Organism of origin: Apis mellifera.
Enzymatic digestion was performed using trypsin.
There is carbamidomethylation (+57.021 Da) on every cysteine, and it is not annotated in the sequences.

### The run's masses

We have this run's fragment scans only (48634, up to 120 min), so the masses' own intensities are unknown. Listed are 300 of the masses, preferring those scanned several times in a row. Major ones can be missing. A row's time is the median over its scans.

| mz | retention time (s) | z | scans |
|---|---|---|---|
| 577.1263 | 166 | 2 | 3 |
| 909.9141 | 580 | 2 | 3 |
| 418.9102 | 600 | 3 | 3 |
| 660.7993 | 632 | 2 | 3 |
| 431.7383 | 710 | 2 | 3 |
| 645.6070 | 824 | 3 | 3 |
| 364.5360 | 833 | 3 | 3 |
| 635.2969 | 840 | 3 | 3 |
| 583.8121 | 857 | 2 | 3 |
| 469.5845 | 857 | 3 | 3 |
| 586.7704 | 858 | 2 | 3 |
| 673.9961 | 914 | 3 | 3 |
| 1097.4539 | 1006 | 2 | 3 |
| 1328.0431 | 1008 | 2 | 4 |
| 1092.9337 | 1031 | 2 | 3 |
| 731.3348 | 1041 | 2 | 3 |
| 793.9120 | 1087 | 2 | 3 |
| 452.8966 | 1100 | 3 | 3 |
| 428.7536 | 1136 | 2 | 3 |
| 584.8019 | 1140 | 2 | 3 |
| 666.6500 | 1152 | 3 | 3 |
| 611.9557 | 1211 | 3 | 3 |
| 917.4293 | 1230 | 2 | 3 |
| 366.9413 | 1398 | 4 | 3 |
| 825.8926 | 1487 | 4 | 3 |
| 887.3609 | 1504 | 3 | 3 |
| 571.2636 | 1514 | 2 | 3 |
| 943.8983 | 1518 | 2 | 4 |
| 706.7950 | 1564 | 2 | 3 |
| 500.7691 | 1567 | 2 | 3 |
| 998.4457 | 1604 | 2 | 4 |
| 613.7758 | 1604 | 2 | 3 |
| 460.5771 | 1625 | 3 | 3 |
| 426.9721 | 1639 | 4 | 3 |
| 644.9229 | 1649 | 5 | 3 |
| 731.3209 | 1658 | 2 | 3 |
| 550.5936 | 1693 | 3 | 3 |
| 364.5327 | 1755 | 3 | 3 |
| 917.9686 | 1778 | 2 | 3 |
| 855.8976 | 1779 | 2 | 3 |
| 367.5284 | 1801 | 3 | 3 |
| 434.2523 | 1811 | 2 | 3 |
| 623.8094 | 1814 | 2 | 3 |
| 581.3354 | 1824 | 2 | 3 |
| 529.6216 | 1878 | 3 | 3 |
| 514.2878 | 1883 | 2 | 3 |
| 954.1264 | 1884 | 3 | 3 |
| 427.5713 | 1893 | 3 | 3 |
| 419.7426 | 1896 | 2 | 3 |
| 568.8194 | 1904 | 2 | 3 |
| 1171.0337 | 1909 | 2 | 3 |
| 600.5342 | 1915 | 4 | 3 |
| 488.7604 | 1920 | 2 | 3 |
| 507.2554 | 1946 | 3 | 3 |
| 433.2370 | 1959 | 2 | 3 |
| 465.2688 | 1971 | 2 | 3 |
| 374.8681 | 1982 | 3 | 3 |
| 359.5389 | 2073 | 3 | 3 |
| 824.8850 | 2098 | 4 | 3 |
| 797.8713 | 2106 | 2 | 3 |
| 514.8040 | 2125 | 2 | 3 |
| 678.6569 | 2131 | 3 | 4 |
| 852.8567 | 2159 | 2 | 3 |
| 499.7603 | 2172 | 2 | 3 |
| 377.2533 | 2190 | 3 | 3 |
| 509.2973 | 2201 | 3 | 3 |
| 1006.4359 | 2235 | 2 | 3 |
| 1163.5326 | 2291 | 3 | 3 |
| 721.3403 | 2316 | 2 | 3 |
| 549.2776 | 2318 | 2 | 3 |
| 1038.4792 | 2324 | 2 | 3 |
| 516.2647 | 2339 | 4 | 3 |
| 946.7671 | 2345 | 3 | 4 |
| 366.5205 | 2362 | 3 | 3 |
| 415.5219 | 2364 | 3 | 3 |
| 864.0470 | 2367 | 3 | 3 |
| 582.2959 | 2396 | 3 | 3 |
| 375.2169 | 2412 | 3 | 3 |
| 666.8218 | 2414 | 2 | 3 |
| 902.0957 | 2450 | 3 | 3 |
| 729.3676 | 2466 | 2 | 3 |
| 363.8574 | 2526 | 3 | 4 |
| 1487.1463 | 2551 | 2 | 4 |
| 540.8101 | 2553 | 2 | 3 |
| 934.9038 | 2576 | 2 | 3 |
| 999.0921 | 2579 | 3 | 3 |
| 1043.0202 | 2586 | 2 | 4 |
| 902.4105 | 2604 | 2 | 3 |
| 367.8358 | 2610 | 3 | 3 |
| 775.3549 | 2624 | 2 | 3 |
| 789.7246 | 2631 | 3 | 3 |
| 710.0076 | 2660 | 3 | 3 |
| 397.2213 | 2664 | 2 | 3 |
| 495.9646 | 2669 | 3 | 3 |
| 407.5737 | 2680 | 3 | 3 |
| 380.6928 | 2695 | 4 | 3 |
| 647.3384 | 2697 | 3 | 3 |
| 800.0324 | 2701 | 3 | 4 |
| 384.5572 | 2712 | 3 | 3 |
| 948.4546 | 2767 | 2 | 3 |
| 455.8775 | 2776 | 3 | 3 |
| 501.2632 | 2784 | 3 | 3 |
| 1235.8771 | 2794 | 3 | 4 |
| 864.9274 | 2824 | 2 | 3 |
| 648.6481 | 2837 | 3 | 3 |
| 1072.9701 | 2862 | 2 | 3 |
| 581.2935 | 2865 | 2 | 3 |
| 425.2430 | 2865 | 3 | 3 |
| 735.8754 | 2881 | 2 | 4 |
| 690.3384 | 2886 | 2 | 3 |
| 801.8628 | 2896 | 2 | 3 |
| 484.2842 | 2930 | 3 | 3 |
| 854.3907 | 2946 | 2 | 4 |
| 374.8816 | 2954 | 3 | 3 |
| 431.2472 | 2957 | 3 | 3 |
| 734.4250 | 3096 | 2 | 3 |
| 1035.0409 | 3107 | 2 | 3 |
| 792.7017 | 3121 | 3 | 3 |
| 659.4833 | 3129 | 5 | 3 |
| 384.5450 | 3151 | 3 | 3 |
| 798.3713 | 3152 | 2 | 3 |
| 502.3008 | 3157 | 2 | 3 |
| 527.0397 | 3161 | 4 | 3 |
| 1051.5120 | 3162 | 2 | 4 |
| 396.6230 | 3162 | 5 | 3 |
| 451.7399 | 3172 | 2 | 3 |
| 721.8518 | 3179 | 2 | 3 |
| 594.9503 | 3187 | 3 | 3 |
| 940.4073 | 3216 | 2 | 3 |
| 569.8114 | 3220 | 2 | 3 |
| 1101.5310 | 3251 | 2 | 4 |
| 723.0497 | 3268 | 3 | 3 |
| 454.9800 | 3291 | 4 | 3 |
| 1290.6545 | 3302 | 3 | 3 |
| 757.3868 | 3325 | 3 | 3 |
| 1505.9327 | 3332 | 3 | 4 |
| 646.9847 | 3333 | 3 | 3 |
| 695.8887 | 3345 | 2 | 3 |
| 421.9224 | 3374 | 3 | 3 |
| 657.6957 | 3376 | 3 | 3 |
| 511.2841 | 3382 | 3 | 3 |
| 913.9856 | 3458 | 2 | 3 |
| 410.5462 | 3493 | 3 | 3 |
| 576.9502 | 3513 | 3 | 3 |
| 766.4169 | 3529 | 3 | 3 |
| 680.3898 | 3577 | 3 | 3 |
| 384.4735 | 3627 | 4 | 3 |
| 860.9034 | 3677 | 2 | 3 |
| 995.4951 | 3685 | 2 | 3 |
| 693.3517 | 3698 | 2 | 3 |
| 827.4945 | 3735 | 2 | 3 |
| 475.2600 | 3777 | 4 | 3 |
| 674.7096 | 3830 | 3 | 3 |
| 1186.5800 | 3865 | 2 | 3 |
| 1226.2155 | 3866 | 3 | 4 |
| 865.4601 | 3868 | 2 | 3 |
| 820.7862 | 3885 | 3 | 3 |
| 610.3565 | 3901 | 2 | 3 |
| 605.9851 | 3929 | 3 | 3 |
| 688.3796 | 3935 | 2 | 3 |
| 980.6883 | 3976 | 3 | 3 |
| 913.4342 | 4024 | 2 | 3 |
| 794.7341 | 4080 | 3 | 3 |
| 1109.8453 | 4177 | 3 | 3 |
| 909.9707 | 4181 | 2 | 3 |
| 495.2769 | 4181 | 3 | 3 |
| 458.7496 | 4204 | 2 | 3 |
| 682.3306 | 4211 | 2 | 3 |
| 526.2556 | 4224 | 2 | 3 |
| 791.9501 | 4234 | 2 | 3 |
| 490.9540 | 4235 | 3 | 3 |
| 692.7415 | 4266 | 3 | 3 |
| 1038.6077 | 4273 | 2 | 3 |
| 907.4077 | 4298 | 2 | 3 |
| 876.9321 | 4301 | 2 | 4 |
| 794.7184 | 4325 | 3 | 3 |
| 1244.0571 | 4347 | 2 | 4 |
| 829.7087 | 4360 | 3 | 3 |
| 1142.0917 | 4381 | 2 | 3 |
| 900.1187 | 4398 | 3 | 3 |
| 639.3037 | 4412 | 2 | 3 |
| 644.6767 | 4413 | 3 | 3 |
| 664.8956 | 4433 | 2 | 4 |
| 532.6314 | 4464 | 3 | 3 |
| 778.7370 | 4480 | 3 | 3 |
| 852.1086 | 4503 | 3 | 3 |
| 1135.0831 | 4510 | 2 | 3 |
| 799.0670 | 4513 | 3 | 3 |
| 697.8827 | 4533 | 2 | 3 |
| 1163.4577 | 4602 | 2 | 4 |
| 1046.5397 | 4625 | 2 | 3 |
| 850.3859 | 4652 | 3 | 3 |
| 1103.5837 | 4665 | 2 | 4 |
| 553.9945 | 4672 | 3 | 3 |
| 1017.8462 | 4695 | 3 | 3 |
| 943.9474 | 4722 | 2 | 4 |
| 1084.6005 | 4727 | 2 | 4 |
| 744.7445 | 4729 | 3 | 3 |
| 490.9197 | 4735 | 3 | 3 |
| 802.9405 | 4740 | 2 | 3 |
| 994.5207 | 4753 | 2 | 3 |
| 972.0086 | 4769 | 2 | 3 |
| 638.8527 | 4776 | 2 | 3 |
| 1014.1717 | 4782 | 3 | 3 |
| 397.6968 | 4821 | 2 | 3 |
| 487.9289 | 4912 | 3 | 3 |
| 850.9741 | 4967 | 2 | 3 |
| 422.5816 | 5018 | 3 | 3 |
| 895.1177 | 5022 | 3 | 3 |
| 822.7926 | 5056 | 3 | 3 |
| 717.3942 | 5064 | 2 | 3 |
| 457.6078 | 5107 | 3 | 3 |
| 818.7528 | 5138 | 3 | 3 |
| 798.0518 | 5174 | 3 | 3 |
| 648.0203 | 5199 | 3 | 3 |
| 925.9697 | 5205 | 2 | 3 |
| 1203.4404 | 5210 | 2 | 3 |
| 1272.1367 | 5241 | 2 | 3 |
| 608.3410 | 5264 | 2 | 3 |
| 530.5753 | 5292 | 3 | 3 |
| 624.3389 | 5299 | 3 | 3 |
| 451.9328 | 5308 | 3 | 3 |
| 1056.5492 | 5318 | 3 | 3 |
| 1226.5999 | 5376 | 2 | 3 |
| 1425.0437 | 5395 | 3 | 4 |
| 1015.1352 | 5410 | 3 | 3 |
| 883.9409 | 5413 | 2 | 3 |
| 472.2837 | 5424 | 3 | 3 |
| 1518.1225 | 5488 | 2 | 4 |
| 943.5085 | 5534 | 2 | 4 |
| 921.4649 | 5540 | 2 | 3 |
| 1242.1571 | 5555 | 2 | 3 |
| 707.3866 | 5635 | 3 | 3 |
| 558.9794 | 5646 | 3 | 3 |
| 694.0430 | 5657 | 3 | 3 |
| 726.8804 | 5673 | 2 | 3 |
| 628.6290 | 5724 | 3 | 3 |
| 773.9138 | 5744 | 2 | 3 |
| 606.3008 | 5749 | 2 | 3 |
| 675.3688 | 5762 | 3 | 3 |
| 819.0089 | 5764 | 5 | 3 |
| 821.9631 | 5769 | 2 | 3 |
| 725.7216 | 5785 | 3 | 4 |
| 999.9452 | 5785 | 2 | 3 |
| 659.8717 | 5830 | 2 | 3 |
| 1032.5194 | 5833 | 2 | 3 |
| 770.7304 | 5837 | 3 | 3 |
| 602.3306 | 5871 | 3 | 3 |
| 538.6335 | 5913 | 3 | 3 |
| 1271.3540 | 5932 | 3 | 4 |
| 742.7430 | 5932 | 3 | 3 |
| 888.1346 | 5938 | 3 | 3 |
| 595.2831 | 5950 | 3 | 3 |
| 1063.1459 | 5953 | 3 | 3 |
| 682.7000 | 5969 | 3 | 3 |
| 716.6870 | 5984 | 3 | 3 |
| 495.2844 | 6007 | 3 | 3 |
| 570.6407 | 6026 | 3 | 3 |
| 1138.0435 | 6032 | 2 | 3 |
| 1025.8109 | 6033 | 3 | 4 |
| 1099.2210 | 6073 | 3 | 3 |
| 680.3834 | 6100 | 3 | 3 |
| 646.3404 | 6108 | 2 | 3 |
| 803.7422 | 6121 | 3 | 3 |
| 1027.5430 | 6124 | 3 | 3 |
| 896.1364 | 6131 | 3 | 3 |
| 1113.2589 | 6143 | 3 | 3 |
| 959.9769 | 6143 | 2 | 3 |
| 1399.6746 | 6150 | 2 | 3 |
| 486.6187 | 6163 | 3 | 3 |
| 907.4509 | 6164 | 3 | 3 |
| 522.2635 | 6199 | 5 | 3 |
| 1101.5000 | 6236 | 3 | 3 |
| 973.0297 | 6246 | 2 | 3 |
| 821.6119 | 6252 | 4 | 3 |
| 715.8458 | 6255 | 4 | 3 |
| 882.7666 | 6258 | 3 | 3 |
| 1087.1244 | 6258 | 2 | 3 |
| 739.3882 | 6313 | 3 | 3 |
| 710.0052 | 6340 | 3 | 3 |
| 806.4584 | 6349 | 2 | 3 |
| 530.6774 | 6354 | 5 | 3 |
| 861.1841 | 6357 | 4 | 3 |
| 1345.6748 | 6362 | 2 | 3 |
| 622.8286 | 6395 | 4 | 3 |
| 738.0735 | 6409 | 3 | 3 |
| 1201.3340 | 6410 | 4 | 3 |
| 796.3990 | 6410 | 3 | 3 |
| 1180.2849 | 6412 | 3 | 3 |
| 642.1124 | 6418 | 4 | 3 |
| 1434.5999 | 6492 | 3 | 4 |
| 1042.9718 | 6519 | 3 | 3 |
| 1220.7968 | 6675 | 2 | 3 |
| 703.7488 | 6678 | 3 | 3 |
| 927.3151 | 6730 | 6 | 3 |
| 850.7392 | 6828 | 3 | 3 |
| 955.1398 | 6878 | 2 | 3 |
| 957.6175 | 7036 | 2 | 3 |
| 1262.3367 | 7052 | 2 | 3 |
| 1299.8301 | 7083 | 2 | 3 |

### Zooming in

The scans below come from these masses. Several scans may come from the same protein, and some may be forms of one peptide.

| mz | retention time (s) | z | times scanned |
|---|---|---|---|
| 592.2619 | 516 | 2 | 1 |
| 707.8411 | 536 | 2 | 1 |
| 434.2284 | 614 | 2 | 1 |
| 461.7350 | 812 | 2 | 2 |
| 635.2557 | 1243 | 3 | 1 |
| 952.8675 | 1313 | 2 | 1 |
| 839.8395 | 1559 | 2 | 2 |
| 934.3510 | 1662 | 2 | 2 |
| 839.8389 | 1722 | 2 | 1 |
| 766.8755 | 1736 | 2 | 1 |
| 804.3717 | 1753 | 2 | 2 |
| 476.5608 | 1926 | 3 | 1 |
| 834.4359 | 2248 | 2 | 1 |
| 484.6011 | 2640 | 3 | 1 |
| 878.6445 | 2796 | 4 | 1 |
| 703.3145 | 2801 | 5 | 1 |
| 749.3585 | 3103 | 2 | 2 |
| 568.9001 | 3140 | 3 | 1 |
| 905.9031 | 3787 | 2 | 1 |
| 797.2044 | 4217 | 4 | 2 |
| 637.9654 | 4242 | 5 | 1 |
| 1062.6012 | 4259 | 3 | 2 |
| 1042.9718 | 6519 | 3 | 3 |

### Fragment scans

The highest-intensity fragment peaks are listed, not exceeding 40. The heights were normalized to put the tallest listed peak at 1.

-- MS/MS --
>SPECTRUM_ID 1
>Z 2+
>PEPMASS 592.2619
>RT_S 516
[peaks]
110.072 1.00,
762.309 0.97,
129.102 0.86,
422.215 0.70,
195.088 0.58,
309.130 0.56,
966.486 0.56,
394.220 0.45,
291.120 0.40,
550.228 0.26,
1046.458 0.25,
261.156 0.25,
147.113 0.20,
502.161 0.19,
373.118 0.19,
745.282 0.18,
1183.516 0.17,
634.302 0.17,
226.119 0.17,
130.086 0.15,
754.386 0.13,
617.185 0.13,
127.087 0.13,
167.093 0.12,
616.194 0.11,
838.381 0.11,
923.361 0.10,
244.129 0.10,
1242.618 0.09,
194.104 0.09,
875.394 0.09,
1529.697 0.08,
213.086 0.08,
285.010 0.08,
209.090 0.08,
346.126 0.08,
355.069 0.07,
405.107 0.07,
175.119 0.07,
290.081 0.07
Top hit: HGNIPDCENK [near certain, 99%]
Identified fragments: H immonium = 110.072, y1-H2O = 129.102, y1-NH3 = 130.086, y1 = 147.113, a2 = 167.093, b2 = 195.088, int(PD) = 213.086, y2-NH3 = 244.129, y2 = 261.156, int(CE) = 290.081, b3-H2O = 291.120, b3 = 309.130, int(PDC) = 373.118, a4 = 394.220, int(DCE) = 405.107, b4 = 422.215, int(PDCE) = 502.161, y4 = 550.228, y6-NH3 = 745.282, y6 = 762.309, y7 = 875.394, b8 = 923.361, y9 = 1046.458, parent = 1183.516

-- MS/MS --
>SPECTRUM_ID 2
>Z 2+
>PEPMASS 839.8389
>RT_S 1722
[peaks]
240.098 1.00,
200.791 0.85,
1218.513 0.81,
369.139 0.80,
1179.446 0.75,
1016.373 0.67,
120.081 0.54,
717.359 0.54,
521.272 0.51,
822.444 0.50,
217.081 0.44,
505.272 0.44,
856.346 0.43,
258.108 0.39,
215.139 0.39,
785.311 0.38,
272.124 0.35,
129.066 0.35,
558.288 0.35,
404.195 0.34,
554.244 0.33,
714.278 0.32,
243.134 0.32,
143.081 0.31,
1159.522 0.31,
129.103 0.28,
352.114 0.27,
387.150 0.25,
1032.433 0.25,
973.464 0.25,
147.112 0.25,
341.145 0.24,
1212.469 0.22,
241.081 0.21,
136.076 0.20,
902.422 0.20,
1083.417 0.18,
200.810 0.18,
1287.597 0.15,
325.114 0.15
Top hit: EQEIYCAACYEDK [near certain, 99%]
Identified fragments: y1-H2O = 129.103, Y immonium = 136.076, y1 = 147.112, b2-H2O = 240.098, b2-NH3 = 241.081, b2 = 258.108, b3-H2O = 369.139, b3 = 387.150, y4 = 554.244, y5 = 714.278, y6 = 785.311, y7 = 856.346, y8 = 1016.373, y9 = 1179.446

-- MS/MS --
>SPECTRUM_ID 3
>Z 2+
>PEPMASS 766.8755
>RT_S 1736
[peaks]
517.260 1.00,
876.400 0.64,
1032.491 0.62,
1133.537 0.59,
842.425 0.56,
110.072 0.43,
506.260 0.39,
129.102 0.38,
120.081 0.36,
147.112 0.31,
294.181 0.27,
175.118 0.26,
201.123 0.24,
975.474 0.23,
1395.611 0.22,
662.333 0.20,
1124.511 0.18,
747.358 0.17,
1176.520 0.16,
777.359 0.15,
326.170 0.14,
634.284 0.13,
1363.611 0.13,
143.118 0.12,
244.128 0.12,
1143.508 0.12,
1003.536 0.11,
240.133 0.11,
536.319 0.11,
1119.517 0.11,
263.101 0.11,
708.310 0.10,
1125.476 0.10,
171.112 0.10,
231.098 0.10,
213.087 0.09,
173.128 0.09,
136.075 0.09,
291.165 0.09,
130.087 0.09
Top hit: VGSLGNDLDATDVEK [very likely, 90%]
Identified fragments: a2 = 129.102, y1-NH3 = 130.087, y1 = 147.112, b3 = 244.128, y6 = 662.333, y7 = 777.359, y10 = 1119.517
Probable second peptide in the scan: FDQGEDPLDPESGK/2 at m/z 767.34, with b2 = 263.101, y3 = 291.165, y5 = 517.260, y8 = 842.425, y11 = 1143.508

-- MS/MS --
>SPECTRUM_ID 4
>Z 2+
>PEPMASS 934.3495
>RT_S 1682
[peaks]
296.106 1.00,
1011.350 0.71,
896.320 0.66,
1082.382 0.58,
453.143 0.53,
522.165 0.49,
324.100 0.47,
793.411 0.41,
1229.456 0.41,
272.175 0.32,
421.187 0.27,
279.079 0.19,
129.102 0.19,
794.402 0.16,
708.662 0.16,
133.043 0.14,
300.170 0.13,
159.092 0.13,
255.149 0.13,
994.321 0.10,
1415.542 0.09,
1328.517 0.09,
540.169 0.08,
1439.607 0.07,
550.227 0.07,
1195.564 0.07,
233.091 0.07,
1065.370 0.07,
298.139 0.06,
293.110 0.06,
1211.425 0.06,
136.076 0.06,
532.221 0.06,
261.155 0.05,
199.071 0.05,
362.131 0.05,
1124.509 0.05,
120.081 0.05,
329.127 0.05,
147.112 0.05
Top hit: CYESVFAN(+0.98)GCEECNK [near certain, 99%]
Identified fragments: F immonium = 120.081, y1-H2O = 129.102, a1 = 133.043, Y immonium = 136.076, y1 = 147.112, y2 = 261.155, int(YE) = 293.110, a2 = 296.106, b2 = 324.100, y3 = 421.187, b3 = 453.143, b4-H2O = 522.165, y4-H2O = 532.221, b4 = 540.169, y4 = 550.227, y7 = 896.320, y8-NH3 = 994.321, y8 = 1011.350, y9 = 1082.382, y10 = 1229.456, y11 = 1328.517, y12 = 1415.542

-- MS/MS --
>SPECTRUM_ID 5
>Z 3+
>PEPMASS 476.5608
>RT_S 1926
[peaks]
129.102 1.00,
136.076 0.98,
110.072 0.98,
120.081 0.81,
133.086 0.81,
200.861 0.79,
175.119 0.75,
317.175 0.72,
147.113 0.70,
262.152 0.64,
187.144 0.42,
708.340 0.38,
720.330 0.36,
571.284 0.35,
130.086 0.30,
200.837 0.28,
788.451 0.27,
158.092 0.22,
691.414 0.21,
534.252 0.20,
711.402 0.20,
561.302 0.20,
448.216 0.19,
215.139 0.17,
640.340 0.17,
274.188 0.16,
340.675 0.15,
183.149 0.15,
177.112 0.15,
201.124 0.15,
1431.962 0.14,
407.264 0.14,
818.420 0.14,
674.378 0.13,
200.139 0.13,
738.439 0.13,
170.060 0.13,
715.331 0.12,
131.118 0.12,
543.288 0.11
Top hit: ADRVEHWETER [very likely, 90%]
Identified fragments: H immonium = 110.072, y1-NH3 = 158.092, y1 = 175.119, y4 = 534.252, a5 = 543.288, b5 = 571.284, b6 = 708.340, y5 = 720.330

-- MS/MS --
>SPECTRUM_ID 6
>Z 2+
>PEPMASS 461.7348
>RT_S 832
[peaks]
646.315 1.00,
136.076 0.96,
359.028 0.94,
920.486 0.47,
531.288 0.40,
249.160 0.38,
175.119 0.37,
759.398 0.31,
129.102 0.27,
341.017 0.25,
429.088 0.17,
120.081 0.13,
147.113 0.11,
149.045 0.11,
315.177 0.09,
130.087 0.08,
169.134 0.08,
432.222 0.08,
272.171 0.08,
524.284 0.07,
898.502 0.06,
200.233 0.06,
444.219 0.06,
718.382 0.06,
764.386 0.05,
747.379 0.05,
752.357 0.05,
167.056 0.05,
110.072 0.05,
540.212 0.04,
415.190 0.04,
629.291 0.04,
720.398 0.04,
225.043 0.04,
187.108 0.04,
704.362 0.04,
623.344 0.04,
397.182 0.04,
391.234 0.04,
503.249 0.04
Top hit: YLDVQER [near certain, 99%]
Identified fragments: Y immonium = 136.076, y1 = 175.119, a2 = 249.160, y3-NH3 = 415.190, y3 = 432.222, y4 = 531.288, y5-NH3 = 629.291, y5 = 646.315, y6 = 759.398

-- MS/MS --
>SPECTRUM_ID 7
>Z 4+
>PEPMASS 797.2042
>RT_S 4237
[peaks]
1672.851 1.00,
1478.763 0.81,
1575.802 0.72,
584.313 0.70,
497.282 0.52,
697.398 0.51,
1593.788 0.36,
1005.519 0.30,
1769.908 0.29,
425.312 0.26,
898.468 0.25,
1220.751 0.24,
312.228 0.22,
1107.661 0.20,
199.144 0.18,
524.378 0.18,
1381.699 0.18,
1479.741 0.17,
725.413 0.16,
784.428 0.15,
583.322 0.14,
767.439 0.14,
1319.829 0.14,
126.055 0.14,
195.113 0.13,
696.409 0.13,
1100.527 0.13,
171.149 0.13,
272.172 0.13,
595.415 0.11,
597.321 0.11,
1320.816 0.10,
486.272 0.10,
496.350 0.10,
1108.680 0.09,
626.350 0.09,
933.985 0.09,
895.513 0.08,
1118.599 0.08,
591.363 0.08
Top hit: VVLLVAKPETGIVPPPPPPIASDNSLSPQPR [near certain, 99%]
Identified fragments: a2 = 171.149, int(PP) = 195.113, b2 = 199.144, y2 = 272.172, b3 = 312.228, b4 = 425.312, int(PPPPP) = 486.272, y4 = 497.282, b5 = 524.378, int(PPPPPP) = 583.322, y5 = 584.313, b6 = 595.415, int(PETGIV) = 597.321, y6 = 697.398, y7 = 784.428, y8 = 898.468, y18^2 = 933.985, y10 = 1100.527, b11 = 1107.661, b12 = 1220.751, b13 = 1319.829, y13 = 1381.699, y14 = 1478.763, y15 = 1575.802, y16 = 1672.851, y17 = 1769.908

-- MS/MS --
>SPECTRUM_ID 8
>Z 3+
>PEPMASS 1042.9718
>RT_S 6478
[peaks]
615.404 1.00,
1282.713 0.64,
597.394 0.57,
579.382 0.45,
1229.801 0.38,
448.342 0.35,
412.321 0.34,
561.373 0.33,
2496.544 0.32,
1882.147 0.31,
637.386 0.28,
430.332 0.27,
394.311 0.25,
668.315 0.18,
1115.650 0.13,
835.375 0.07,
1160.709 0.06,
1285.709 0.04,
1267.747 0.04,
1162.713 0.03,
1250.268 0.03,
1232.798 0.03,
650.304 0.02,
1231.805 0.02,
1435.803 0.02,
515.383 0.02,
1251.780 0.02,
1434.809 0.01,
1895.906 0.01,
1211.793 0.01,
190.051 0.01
Top hit: no peptide assigned

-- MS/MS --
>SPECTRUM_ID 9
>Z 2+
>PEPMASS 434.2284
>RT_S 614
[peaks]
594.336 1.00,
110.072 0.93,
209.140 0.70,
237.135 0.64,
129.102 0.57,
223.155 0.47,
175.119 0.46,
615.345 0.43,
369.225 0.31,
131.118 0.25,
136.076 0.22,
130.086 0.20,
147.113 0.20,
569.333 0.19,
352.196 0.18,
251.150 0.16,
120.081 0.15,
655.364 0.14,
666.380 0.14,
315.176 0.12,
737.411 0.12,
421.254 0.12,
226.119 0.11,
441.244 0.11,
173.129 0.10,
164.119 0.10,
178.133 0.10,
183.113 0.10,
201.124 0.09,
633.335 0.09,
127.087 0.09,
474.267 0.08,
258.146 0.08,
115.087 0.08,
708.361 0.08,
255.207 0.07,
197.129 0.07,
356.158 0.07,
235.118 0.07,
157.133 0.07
Top hit: LCPQPPR [toss-up, 40%]
Identified fragments: y1 = 175.119, y3-NH3 = 352.196, y3 = 369.225, y5 = 594.336

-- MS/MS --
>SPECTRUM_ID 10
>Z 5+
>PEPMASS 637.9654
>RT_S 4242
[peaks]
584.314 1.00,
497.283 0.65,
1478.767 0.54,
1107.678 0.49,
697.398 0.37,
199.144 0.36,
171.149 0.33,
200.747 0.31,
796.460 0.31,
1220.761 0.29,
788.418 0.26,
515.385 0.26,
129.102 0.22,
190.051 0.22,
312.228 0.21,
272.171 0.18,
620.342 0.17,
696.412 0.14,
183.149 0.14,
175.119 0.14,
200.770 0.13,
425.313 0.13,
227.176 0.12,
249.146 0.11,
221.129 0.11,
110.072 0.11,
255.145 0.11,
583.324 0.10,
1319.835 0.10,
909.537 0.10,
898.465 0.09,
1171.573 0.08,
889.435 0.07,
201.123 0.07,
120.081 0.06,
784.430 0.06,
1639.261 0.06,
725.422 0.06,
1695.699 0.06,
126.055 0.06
The same neutral mass as scan 7, at another charge and at about the same time. Shared peaks include scan 7's b13, y2, y4, y5, y6, y7, y8 and y14.
Top hit: VVLLVAKPETGIVPPPPPPIASDNSLSPQPR [near certain, 99%]
Identified fragments: a2 = 171.149, y1 = 175.119, b2 = 199.144, int(SL) = 201.123, int(LL) = 227.176, y4^2 = 249.146, y2-NH3 = 255.145, y2 = 272.171, b3 = 312.228, b4 = 425.313, y4 = 497.283, int(PPPPPP) = 583.324, y5 = 584.314, y6 = 697.398, y7 = 784.430, y15^2 = 788.418, y8 = 898.465, b11 = 1107.678, y11 = 1171.573, b12 = 1220.761, b13 = 1319.835, y14 = 1478.767

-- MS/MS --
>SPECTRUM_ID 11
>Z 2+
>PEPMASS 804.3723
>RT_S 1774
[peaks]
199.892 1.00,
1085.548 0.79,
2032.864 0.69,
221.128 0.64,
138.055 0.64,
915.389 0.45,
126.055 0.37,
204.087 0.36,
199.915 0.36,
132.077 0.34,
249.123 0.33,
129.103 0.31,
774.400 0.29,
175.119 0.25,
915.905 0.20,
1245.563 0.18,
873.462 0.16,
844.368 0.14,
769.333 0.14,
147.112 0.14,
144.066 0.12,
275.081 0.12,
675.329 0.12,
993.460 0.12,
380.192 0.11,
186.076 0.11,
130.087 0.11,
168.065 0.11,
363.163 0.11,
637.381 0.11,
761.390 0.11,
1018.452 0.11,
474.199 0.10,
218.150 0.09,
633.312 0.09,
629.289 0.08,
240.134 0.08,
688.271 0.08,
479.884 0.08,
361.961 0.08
Top hit: TFNCPDVVNEDAVK [near certain, 99%]
Identified fragments: y1-H2O = 129.103, y1-NH3 = 130.087, y1 = 147.112, a2 = 221.128, b2 = 249.123, b3 = 363.163, y6 = 675.329, y7 = 774.400, y8 = 873.462, b8-H2O = 915.389, y10 = 1085.548, y11 = 1245.563

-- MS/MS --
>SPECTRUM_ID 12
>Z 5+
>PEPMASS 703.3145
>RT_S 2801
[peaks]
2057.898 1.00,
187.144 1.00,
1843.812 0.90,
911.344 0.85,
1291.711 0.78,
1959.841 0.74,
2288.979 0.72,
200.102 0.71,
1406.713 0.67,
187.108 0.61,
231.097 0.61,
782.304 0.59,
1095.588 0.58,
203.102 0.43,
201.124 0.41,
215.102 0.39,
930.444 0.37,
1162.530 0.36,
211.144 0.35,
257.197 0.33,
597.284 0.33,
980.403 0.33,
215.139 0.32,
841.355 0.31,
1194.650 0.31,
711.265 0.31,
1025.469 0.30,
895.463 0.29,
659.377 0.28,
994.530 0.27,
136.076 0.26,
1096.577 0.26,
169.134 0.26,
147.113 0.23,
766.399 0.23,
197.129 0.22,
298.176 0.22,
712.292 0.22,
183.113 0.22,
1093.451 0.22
Top hit: ESHDQNAEVTITEVDSTQN(+0.98)NHHAIEDGEYTK [long shot, 35%] / ESHDQNAEVTITEVDSTQNN(+0.98)HHAIEDGEYTK [long shot, 30%] / ESHDQNAEVTITEVDSTQNNHHAIEDGEYTK isolated at M+1 [long shot, 15%]
Identified fragments (best match): Y immonium = 136.076, y1 = 147.113, y5 = 597.284, b6 = 711.265, b7 = 782.304, y7 = 841.355, b8 = 911.344, y9 = 1025.469, b10-H2O = 1093.451, y10 = 1162.530, y17 = 1959.841, y20 = 2288.979

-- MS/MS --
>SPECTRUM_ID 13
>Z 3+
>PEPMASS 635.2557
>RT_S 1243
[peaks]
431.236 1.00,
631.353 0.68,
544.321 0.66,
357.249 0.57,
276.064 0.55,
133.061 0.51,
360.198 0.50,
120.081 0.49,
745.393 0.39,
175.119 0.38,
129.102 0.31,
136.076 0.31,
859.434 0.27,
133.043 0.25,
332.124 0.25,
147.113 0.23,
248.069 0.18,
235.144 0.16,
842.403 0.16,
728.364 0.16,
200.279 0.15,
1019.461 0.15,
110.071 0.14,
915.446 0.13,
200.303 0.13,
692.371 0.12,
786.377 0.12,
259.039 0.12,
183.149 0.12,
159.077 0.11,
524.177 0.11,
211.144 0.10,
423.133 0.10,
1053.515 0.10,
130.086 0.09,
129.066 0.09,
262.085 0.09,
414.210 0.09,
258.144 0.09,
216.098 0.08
Top hit: DCFTCSNCNNSLAGQR [near certain, 99%]
Identified fragments: F immonium = 120.081, int(AG) = 129.066, C(cam) immonium = 133.043, y1 = 175.119, a2 = 248.069, int(TC) = 262.085, b2 = 276.064, y3 = 360.198, y4-NH3 = 414.210, b3 = 423.133, y4 = 431.236, b4 = 524.177, y5 = 544.321, y6 = 631.353, y7-NH3 = 728.364, y7 = 745.393, y8-NH3 = 842.403, y8 = 859.434, y9 = 1019.461

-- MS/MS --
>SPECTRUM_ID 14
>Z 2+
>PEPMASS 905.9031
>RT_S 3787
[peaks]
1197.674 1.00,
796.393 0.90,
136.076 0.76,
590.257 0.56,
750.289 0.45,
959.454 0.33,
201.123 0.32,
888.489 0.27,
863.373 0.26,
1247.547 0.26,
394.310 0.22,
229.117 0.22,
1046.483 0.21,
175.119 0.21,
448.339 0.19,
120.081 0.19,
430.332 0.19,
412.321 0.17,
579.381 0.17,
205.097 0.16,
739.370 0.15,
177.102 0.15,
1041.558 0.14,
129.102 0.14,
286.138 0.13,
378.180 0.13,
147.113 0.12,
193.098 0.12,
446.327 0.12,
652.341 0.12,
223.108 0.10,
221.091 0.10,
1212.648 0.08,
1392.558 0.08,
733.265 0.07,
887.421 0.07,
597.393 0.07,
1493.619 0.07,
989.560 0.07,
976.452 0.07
Top hit: GFITDGEDIICPDCAK [near certain, 99%]
Identified fragments: F immonium = 120.081, y1-H2O = 129.102, y1 = 147.113, a2 = 177.102, y2-NH3 = 201.123, b2 = 205.097, y3 = 378.180, y5 = 590.257, y6-NH3 = 733.265, y6 = 750.289, y7 = 863.373, y8 = 976.452, y12 = 1392.558, y13 = 1493.619

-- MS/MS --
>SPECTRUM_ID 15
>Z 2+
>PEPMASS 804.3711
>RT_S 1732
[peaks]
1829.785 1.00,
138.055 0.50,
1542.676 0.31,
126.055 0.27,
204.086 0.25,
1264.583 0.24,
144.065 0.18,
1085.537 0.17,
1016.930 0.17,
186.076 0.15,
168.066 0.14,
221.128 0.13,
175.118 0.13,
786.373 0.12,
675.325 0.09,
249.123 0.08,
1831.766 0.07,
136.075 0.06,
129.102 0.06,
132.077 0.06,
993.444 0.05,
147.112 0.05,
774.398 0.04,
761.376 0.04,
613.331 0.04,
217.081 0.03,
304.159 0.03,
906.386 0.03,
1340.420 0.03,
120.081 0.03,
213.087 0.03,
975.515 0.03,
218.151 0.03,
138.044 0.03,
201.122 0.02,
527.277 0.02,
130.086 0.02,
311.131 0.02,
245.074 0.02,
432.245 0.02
Same precursor as scan 11. Shared peaks include that scan's b2, y1, y6, y7 and y10.
Top hit: TFNCPDVVNEDAVK [very likely, 90%]
Identified fragments: F immonium = 120.081, y1-H2O = 129.102, y1-NH3 = 130.086, y1 = 147.112, a2 = 221.128, b2 = 249.123, y4 = 432.245, y6 = 675.325, y7 = 774.398, y10 = 1085.537

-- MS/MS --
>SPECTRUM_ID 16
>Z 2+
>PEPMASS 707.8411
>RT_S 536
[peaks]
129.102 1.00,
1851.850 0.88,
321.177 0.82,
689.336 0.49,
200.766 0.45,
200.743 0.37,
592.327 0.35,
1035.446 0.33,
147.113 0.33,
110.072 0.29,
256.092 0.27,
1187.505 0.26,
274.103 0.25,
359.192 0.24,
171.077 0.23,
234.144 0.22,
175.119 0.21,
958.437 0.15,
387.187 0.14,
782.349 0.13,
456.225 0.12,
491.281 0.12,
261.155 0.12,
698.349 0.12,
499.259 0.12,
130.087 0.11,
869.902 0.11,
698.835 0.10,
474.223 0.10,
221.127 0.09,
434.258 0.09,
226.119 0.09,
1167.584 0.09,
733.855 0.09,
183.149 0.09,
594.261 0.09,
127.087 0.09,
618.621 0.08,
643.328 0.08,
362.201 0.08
Top hit: KVNDLCADHTNK [near certain, 99%]
Identified fragments: H immonium = 110.072, y1-H2O = 129.102, y1-NH3 = 130.087, y1 = 147.113, y2 = 261.155, y3 = 362.201, y4 = 499.259, y10^2 = 594.261, parent-H2O^2 = 698.835, y8 = 958.437, y10 = 1187.505

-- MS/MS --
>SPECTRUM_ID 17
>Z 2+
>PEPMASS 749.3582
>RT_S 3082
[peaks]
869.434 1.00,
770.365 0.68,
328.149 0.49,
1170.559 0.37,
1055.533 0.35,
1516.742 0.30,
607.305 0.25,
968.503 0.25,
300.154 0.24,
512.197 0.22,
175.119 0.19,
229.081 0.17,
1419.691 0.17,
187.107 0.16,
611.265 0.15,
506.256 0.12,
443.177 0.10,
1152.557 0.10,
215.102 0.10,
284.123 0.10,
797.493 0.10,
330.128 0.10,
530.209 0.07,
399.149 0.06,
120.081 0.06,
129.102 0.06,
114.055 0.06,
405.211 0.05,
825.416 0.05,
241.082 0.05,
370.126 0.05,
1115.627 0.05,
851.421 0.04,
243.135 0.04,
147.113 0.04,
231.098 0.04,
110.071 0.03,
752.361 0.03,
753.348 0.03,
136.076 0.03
Top hit: (+42.01)-ADVDSVVYTTTER [near certain, 99%]
Identified fragments: b1 = 114.055, Y immonium = 136.076, y1 = 175.119, int(SV) = 187.107, int(DV) = 215.102, b2 = 229.081, int(TE) = 231.098, a3 = 300.154, b3 = 328.149, int(DVD) = 330.128, y3 = 405.211, b4 = 443.177, y4 = 506.256, b5-H2O = 512.197, b5 = 530.209, y5 = 607.305, b6-H2O = 611.265, y6-H2O = 752.361, y6 = 770.365, y7-H2O = 851.421, y7 = 869.434, y8 = 968.503, y9 = 1055.533, y10-H2O = 1152.557, y10 = 1170.559

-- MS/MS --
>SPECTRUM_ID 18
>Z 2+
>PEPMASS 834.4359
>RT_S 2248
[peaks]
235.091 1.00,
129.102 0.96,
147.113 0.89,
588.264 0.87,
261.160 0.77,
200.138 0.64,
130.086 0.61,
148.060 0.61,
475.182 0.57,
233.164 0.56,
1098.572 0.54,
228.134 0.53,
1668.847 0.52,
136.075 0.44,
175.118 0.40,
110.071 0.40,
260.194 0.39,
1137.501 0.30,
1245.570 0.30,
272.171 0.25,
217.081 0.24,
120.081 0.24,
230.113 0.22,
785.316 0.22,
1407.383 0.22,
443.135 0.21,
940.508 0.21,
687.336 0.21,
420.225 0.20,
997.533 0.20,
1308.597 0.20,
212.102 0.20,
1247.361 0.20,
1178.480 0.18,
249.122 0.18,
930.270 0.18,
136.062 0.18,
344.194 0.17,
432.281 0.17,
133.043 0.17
Top hit: NLENVTHEEAVATLK [near certain, 99%]
Identified fragments: H immonium = 110.071, y1-H2O = 129.102, y1-NH3 = 130.086, y1 = 147.113, a2 = 200.138, b2 = 228.134, y2 = 260.194, y4 = 432.281, y9 = 997.533, y10 = 1098.572, b10 = 1137.501

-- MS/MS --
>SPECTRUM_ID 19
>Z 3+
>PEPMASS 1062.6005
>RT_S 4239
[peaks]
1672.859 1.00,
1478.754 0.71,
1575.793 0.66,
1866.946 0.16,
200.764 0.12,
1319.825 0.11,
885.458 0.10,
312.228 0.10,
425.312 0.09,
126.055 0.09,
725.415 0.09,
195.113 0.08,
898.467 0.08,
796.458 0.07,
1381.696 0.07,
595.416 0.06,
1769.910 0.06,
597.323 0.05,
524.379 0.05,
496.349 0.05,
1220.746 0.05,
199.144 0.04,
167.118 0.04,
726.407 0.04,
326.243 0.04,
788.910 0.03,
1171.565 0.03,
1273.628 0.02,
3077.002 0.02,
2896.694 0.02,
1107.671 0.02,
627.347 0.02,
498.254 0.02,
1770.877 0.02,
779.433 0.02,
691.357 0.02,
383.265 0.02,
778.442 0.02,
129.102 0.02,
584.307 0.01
Same neutral mass as scan 7, at another charge and at about the same time. Recurring here: that scan's b13, y5, y8, y13, y14, y15, y16 and y17.
Top hit: VVLLVAKPETGIVPPPPPPIASDNSLSPQPR [near certain, 99%]
Identified fragments: int(PP-CO) = 167.118, int(PP) = 195.113, b2 = 199.144, b3 = 312.228, int(VLL) = 326.243, b4 = 425.312, y9-H2O^2 = 498.254, b5 = 524.379, y5 = 584.307, b6 = 595.416, int(PETGIV) = 597.323, y13^2 = 691.357, y17^2 = 885.458, y8 = 898.467, b11 = 1107.671, y11 = 1171.565, b12 = 1220.746, b13 = 1319.825, y13 = 1381.696, y14 = 1478.754, y15 = 1575.793, y16 = 1672.859, y17 = 1769.910, y18 = 1866.946

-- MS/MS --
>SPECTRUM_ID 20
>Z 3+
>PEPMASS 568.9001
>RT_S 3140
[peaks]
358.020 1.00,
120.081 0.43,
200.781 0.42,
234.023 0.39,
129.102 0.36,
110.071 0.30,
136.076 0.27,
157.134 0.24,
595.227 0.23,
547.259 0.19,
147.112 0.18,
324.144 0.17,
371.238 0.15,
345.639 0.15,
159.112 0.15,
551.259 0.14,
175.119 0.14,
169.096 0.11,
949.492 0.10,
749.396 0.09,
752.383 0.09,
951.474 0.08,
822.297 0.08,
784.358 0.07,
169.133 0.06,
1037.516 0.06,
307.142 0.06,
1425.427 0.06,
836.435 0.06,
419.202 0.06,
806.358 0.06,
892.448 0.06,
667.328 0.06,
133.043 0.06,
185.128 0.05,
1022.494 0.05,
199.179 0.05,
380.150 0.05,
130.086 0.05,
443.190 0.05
Top hit: HWHNDCFICAGCK [very likely, 90%]
Identified fragments: H immonium = 110.071, F immonium = 120.081, y1-H2O = 129.102, y1-NH3 = 130.086, C(cam) immonium = 133.043, y1 = 147.112, y2 = 307.142, b2 = 324.144, b5^2 = 345.639, b3-H2O = 443.190, y5 = 595.227

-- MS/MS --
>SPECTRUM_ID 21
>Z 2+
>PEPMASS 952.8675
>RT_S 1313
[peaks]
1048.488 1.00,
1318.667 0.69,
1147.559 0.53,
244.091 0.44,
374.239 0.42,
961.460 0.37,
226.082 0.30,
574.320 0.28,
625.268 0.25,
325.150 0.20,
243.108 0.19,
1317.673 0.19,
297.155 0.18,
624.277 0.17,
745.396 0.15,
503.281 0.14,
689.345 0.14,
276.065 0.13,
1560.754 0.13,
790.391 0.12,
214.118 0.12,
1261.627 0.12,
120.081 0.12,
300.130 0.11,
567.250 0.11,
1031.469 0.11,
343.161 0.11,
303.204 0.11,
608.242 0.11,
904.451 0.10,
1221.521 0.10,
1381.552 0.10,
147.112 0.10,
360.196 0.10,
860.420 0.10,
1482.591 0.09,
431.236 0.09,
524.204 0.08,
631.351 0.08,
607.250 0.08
Compared with scan 13, the neutral mass is about 0.98 Da heavier. The peaks in common include scan 13's b2, y3, y4, y6 and y7. Shifted by that mass: scan 13's y8 to 860.420.
Top hit: DCFTCSNCN(+0.98)NSLAGQR [very likely, 85%]
Identified fragments: F immonium = 120.081, b2 = 276.065, y3 = 360.196, y4 = 431.236, y6 = 631.351, y7 = 745.396, y8 = 860.420, y11 = 1221.521, y12 = 1381.552, y13 = 1482.591

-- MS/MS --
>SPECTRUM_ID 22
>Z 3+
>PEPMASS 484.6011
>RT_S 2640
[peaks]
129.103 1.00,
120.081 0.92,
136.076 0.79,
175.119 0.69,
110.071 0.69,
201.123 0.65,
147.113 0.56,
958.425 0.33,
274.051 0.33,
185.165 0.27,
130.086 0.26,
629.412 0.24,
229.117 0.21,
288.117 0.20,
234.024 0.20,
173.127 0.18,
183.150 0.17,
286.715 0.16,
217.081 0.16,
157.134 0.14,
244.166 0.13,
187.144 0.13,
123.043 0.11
Top hit: no confident match

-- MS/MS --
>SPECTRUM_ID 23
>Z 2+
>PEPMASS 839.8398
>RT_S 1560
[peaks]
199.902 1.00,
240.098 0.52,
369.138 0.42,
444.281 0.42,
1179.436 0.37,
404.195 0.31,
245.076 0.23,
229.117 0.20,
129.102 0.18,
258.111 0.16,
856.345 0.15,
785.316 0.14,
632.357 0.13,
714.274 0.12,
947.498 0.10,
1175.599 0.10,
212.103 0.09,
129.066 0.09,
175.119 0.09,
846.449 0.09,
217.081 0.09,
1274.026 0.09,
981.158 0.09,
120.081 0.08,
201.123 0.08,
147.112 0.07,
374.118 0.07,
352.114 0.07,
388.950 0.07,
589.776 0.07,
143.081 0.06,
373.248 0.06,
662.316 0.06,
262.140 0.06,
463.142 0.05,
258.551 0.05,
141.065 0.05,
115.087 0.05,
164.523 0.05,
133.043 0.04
The same precursor as scan 2, but 3 min earlier. The peaks in common include that scan's b2, y1, y5, y6, y7 and y9.
Top hit: EQEIYCAACYEDK [near certain, 99%]
Identified fragments: y1-H2O = 129.102, C(cam) immonium = 133.043, y1 = 147.112, b2-H2O = 240.098, b2 = 258.111, y2 = 262.140, b3-H2O = 369.138, int(CAAC) = 463.142, y5 = 714.274, y6 = 785.316, y7 = 856.345, y9 = 1179.436
Probable second peptide in the scan: IDEEDETDVSTPSLK/2 at m/z 839.39, with b2 = 229.117, y4 = 444.281, y6 = 632.357, y8 = 846.449, y9 = 947.498

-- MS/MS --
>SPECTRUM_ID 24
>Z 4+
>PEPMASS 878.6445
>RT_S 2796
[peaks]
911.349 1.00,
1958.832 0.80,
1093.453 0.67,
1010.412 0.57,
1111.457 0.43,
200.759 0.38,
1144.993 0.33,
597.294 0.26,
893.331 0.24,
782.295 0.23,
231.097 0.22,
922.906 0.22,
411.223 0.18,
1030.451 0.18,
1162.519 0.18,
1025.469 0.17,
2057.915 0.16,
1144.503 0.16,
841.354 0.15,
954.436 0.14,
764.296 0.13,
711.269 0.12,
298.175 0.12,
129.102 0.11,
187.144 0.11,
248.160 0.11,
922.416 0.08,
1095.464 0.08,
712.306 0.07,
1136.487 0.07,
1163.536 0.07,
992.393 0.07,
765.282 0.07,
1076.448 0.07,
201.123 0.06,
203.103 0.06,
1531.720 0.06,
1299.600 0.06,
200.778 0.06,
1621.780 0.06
Top hit: ESHDQNAEVTITEVDSTQNNHHAIEDGEYTK [near certain, 99%]
Identified fragments: y1-H2O = 129.102, int(VT) = 201.123, int(TE-CO) = 203.103, int(TE) = 231.097, y2 = 248.160, y3 = 411.223, y5 = 597.294, b6 = 711.269, y6 = 712.306, b7-H2O = 764.296, b7-NH3 = 765.282, b7 = 782.295, y7 = 841.354, b8-H2O = 893.331, b8 = 911.349, y16^2 = 922.416, y8 = 954.436, b9-H2O = 992.393, b9 = 1010.412, y9 = 1025.469, b10-H2O = 1093.453, b10 = 1111.457, y20^2 = 1144.503, y10 = 1162.519, y11 = 1299.600, y17 = 1958.832, y18 = 2057.915

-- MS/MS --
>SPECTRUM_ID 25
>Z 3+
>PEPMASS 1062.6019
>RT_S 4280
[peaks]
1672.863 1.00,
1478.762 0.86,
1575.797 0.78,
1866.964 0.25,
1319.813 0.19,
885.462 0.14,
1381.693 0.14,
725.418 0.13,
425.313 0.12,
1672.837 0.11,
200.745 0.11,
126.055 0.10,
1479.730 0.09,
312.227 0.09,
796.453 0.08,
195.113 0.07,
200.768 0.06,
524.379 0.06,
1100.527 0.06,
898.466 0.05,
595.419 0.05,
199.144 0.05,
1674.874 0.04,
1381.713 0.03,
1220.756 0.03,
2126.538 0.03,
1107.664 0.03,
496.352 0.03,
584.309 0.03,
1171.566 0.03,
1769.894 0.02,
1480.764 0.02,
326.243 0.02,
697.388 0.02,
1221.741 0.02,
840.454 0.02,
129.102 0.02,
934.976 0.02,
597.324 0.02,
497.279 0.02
Same neutral mass as scan 7, at another charge. Shared peaks include that scan's y6, y8, y10, y13, y14, y15, y16 and y17.
Top hit: VVLLVAKPETGIVPPPPPPIASDNSLSPQPR [near certain, 99%]
Identified fragments: int(PP) = 195.113, b2 = 199.144, b3 = 312.227, int(VLL) = 326.243, b4 = 425.313, y4 = 497.279, b5 = 524.379, y5 = 584.309, b6 = 595.419, int(PETGIV) = 597.324, y6 = 697.388, y17^2 = 885.462, y8 = 898.466, y10 = 1100.527, b11 = 1107.664, y11 = 1171.566, b12 = 1220.756, b13 = 1319.813, y13 = 1381.713, y14 = 1478.762, y15 = 1575.797, y16 = 1672.863, y17 = 1769.894, y18 = 1866.964

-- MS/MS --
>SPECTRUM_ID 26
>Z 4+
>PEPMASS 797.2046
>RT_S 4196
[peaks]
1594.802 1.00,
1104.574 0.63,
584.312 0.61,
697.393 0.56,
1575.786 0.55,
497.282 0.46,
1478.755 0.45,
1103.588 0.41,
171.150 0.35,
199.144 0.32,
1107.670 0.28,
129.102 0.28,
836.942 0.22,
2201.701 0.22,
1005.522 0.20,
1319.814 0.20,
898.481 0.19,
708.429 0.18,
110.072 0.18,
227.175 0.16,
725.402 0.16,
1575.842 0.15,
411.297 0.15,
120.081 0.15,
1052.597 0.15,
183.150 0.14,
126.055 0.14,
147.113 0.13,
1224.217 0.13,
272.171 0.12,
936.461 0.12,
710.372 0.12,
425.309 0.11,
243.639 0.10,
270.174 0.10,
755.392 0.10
The same neutral mass as scan 10, in a different charge state. Recurring here: that scan's b11, b13, y2, y4, y5, y6, y8 and y14.
Top hit: VVLLVAKPETGIVPPPPPPIASDNSLSPQPR [very likely, 90%]
Identified fragments: a2 = 171.150, b2 = 199.144, int(LL) = 227.175, y2 = 272.171, b4 = 425.309, y4 = 497.282, y5 = 584.312, y6 = 697.393, y16^2 = 836.942, y8 = 898.481, b11 = 1107.670, b13 = 1319.814, y14 = 1478.755, y15 = 1575.786

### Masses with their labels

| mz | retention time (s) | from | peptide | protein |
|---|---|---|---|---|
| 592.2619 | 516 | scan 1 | HGNIPDCENK | Transmembrane 9 superfamily member (A0A7M7RAW8) |
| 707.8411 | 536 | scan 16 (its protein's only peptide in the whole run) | KVNDLCADHTNK | Uncharacterized protein LOC552326 (A0A7M7RA94) (rests on one peptide) |
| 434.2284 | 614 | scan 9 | LCPQPPR (only a guess) | Protein transport protein Sec24B isoform X1 (A0A7M7MVN3), if the peptide is right |
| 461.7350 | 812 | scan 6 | YLDVQER | Mitochondrial import inner membrane translocase subunit (A0A7M7GBH7) |
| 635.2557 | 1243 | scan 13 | DCFTCSNCNNSLAGQR | Four and a half LIM domains protein 2 isoform X12 (A0A7M7GTX1) |
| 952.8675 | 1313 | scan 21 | DCFTCSNCN(+0.98)NSLAGQR | Four and a half LIM domains protein 2 isoform X12 (A0A7M7GTX1) |
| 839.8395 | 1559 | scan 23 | EQEIYCAACYEDK | Four and a half LIM domains protein 2 isoform X12 (A0A7M7GTX1) |
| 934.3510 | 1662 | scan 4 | CYESVFAN(+0.98)GCEECNK | Four and a half LIM domains protein 2 isoform X12 (A0A7M7GTX1) |
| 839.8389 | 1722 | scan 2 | EQEIYCAACYEDK | Four and a half LIM domains protein 2 isoform X12 (A0A7M7GTX1) |
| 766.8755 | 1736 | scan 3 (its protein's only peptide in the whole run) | VGSLGNDLDATDVEK | Septin (A0A7M7MNK3) (rests on one peptide) |
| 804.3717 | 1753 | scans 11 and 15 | TFNCPDVVNEDAVK | Phosphotransferase (A0A7M7M0H8) |
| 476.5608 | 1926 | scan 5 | ADRVEHWETER | Phosphotransferase (A0A7M7M0H8) |
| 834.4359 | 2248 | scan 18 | NLENVTHEEAVATLK | Disks large 1 tumor suppressor protein isoform X1 (A0A7M7MS49) |
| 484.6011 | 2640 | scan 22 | unknown | - |
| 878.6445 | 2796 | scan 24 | ESHDQNAEVTITEVDSTQNNHHAIEDGEYTK | Four and a half LIM domains protein 2 isoform X12 (A0A7M7GTX1) |
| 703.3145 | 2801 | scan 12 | ESHDQNAEVTITEVDSTQN(+0.98)NHHAIEDGEYTK (only a guess) | Four and a half LIM domains protein 2 isoform X12 (A0A7M7GTX1), if the peptide is right |
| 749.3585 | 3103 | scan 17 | (+42.01)-ADVDSVVYTTTER | Four and a half LIM domains protein 2 isoform X12 (A0A7M7GTX1) |
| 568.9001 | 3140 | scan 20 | HWHNDCFICAGCK | Four and a half LIM domains protein 2 isoform X12 (A0A7M7GTX1) |
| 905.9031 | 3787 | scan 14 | GFITDGEDIICPDCAK | Four and a half LIM domains protein 2 isoform X12 (A0A7M7GTX1) |
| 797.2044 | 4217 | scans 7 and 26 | VVLLVAKPETGIVPPPPPPIASDNSLSPQPR | Disks large 1 tumor suppressor protein isoform X1 (A0A7M7MS49) |
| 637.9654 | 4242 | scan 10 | VVLLVAKPETGIVPPPPPPIASDNSLSPQPR | Disks large 1 tumor suppressor protein isoform X1 (A0A7M7MS49) |
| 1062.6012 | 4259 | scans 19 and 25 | VVLLVAKPETGIVPPPPPPIASDNSLSPQPR | Disks large 1 tumor suppressor protein isoform X1 (A0A7M7MS49) |
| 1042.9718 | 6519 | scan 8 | unknown | - |

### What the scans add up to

- Scans 2, 4, 13, 14, 17, 20, 21, 23 and 24: 7 peptides of Four and a half LIM domains protein 2 isoform X12 (LOC410211, A0A7M7GTX1). These scans cover residues 2-14, 27-57, 94-108, 208-220, 247-262, 306-318 and 325-340 of its 344 residues. Scan 12 may belong here too.
- Scans 5, 11 and 15: 2 peptides of Phosphotransferase (LOC408818, A0A7M7M0H8). These scans cover residues 176-189 and 244-254 of its 470 residues.
- Scans 7, 10, 18, 19, 25 and 26: 2 peptides of Disks large 1 tumor suppressor protein isoform X1 (LOC724292, A0A7M7MS49). These scans cover residues 473-487 and 493-523 of its 1080 residues.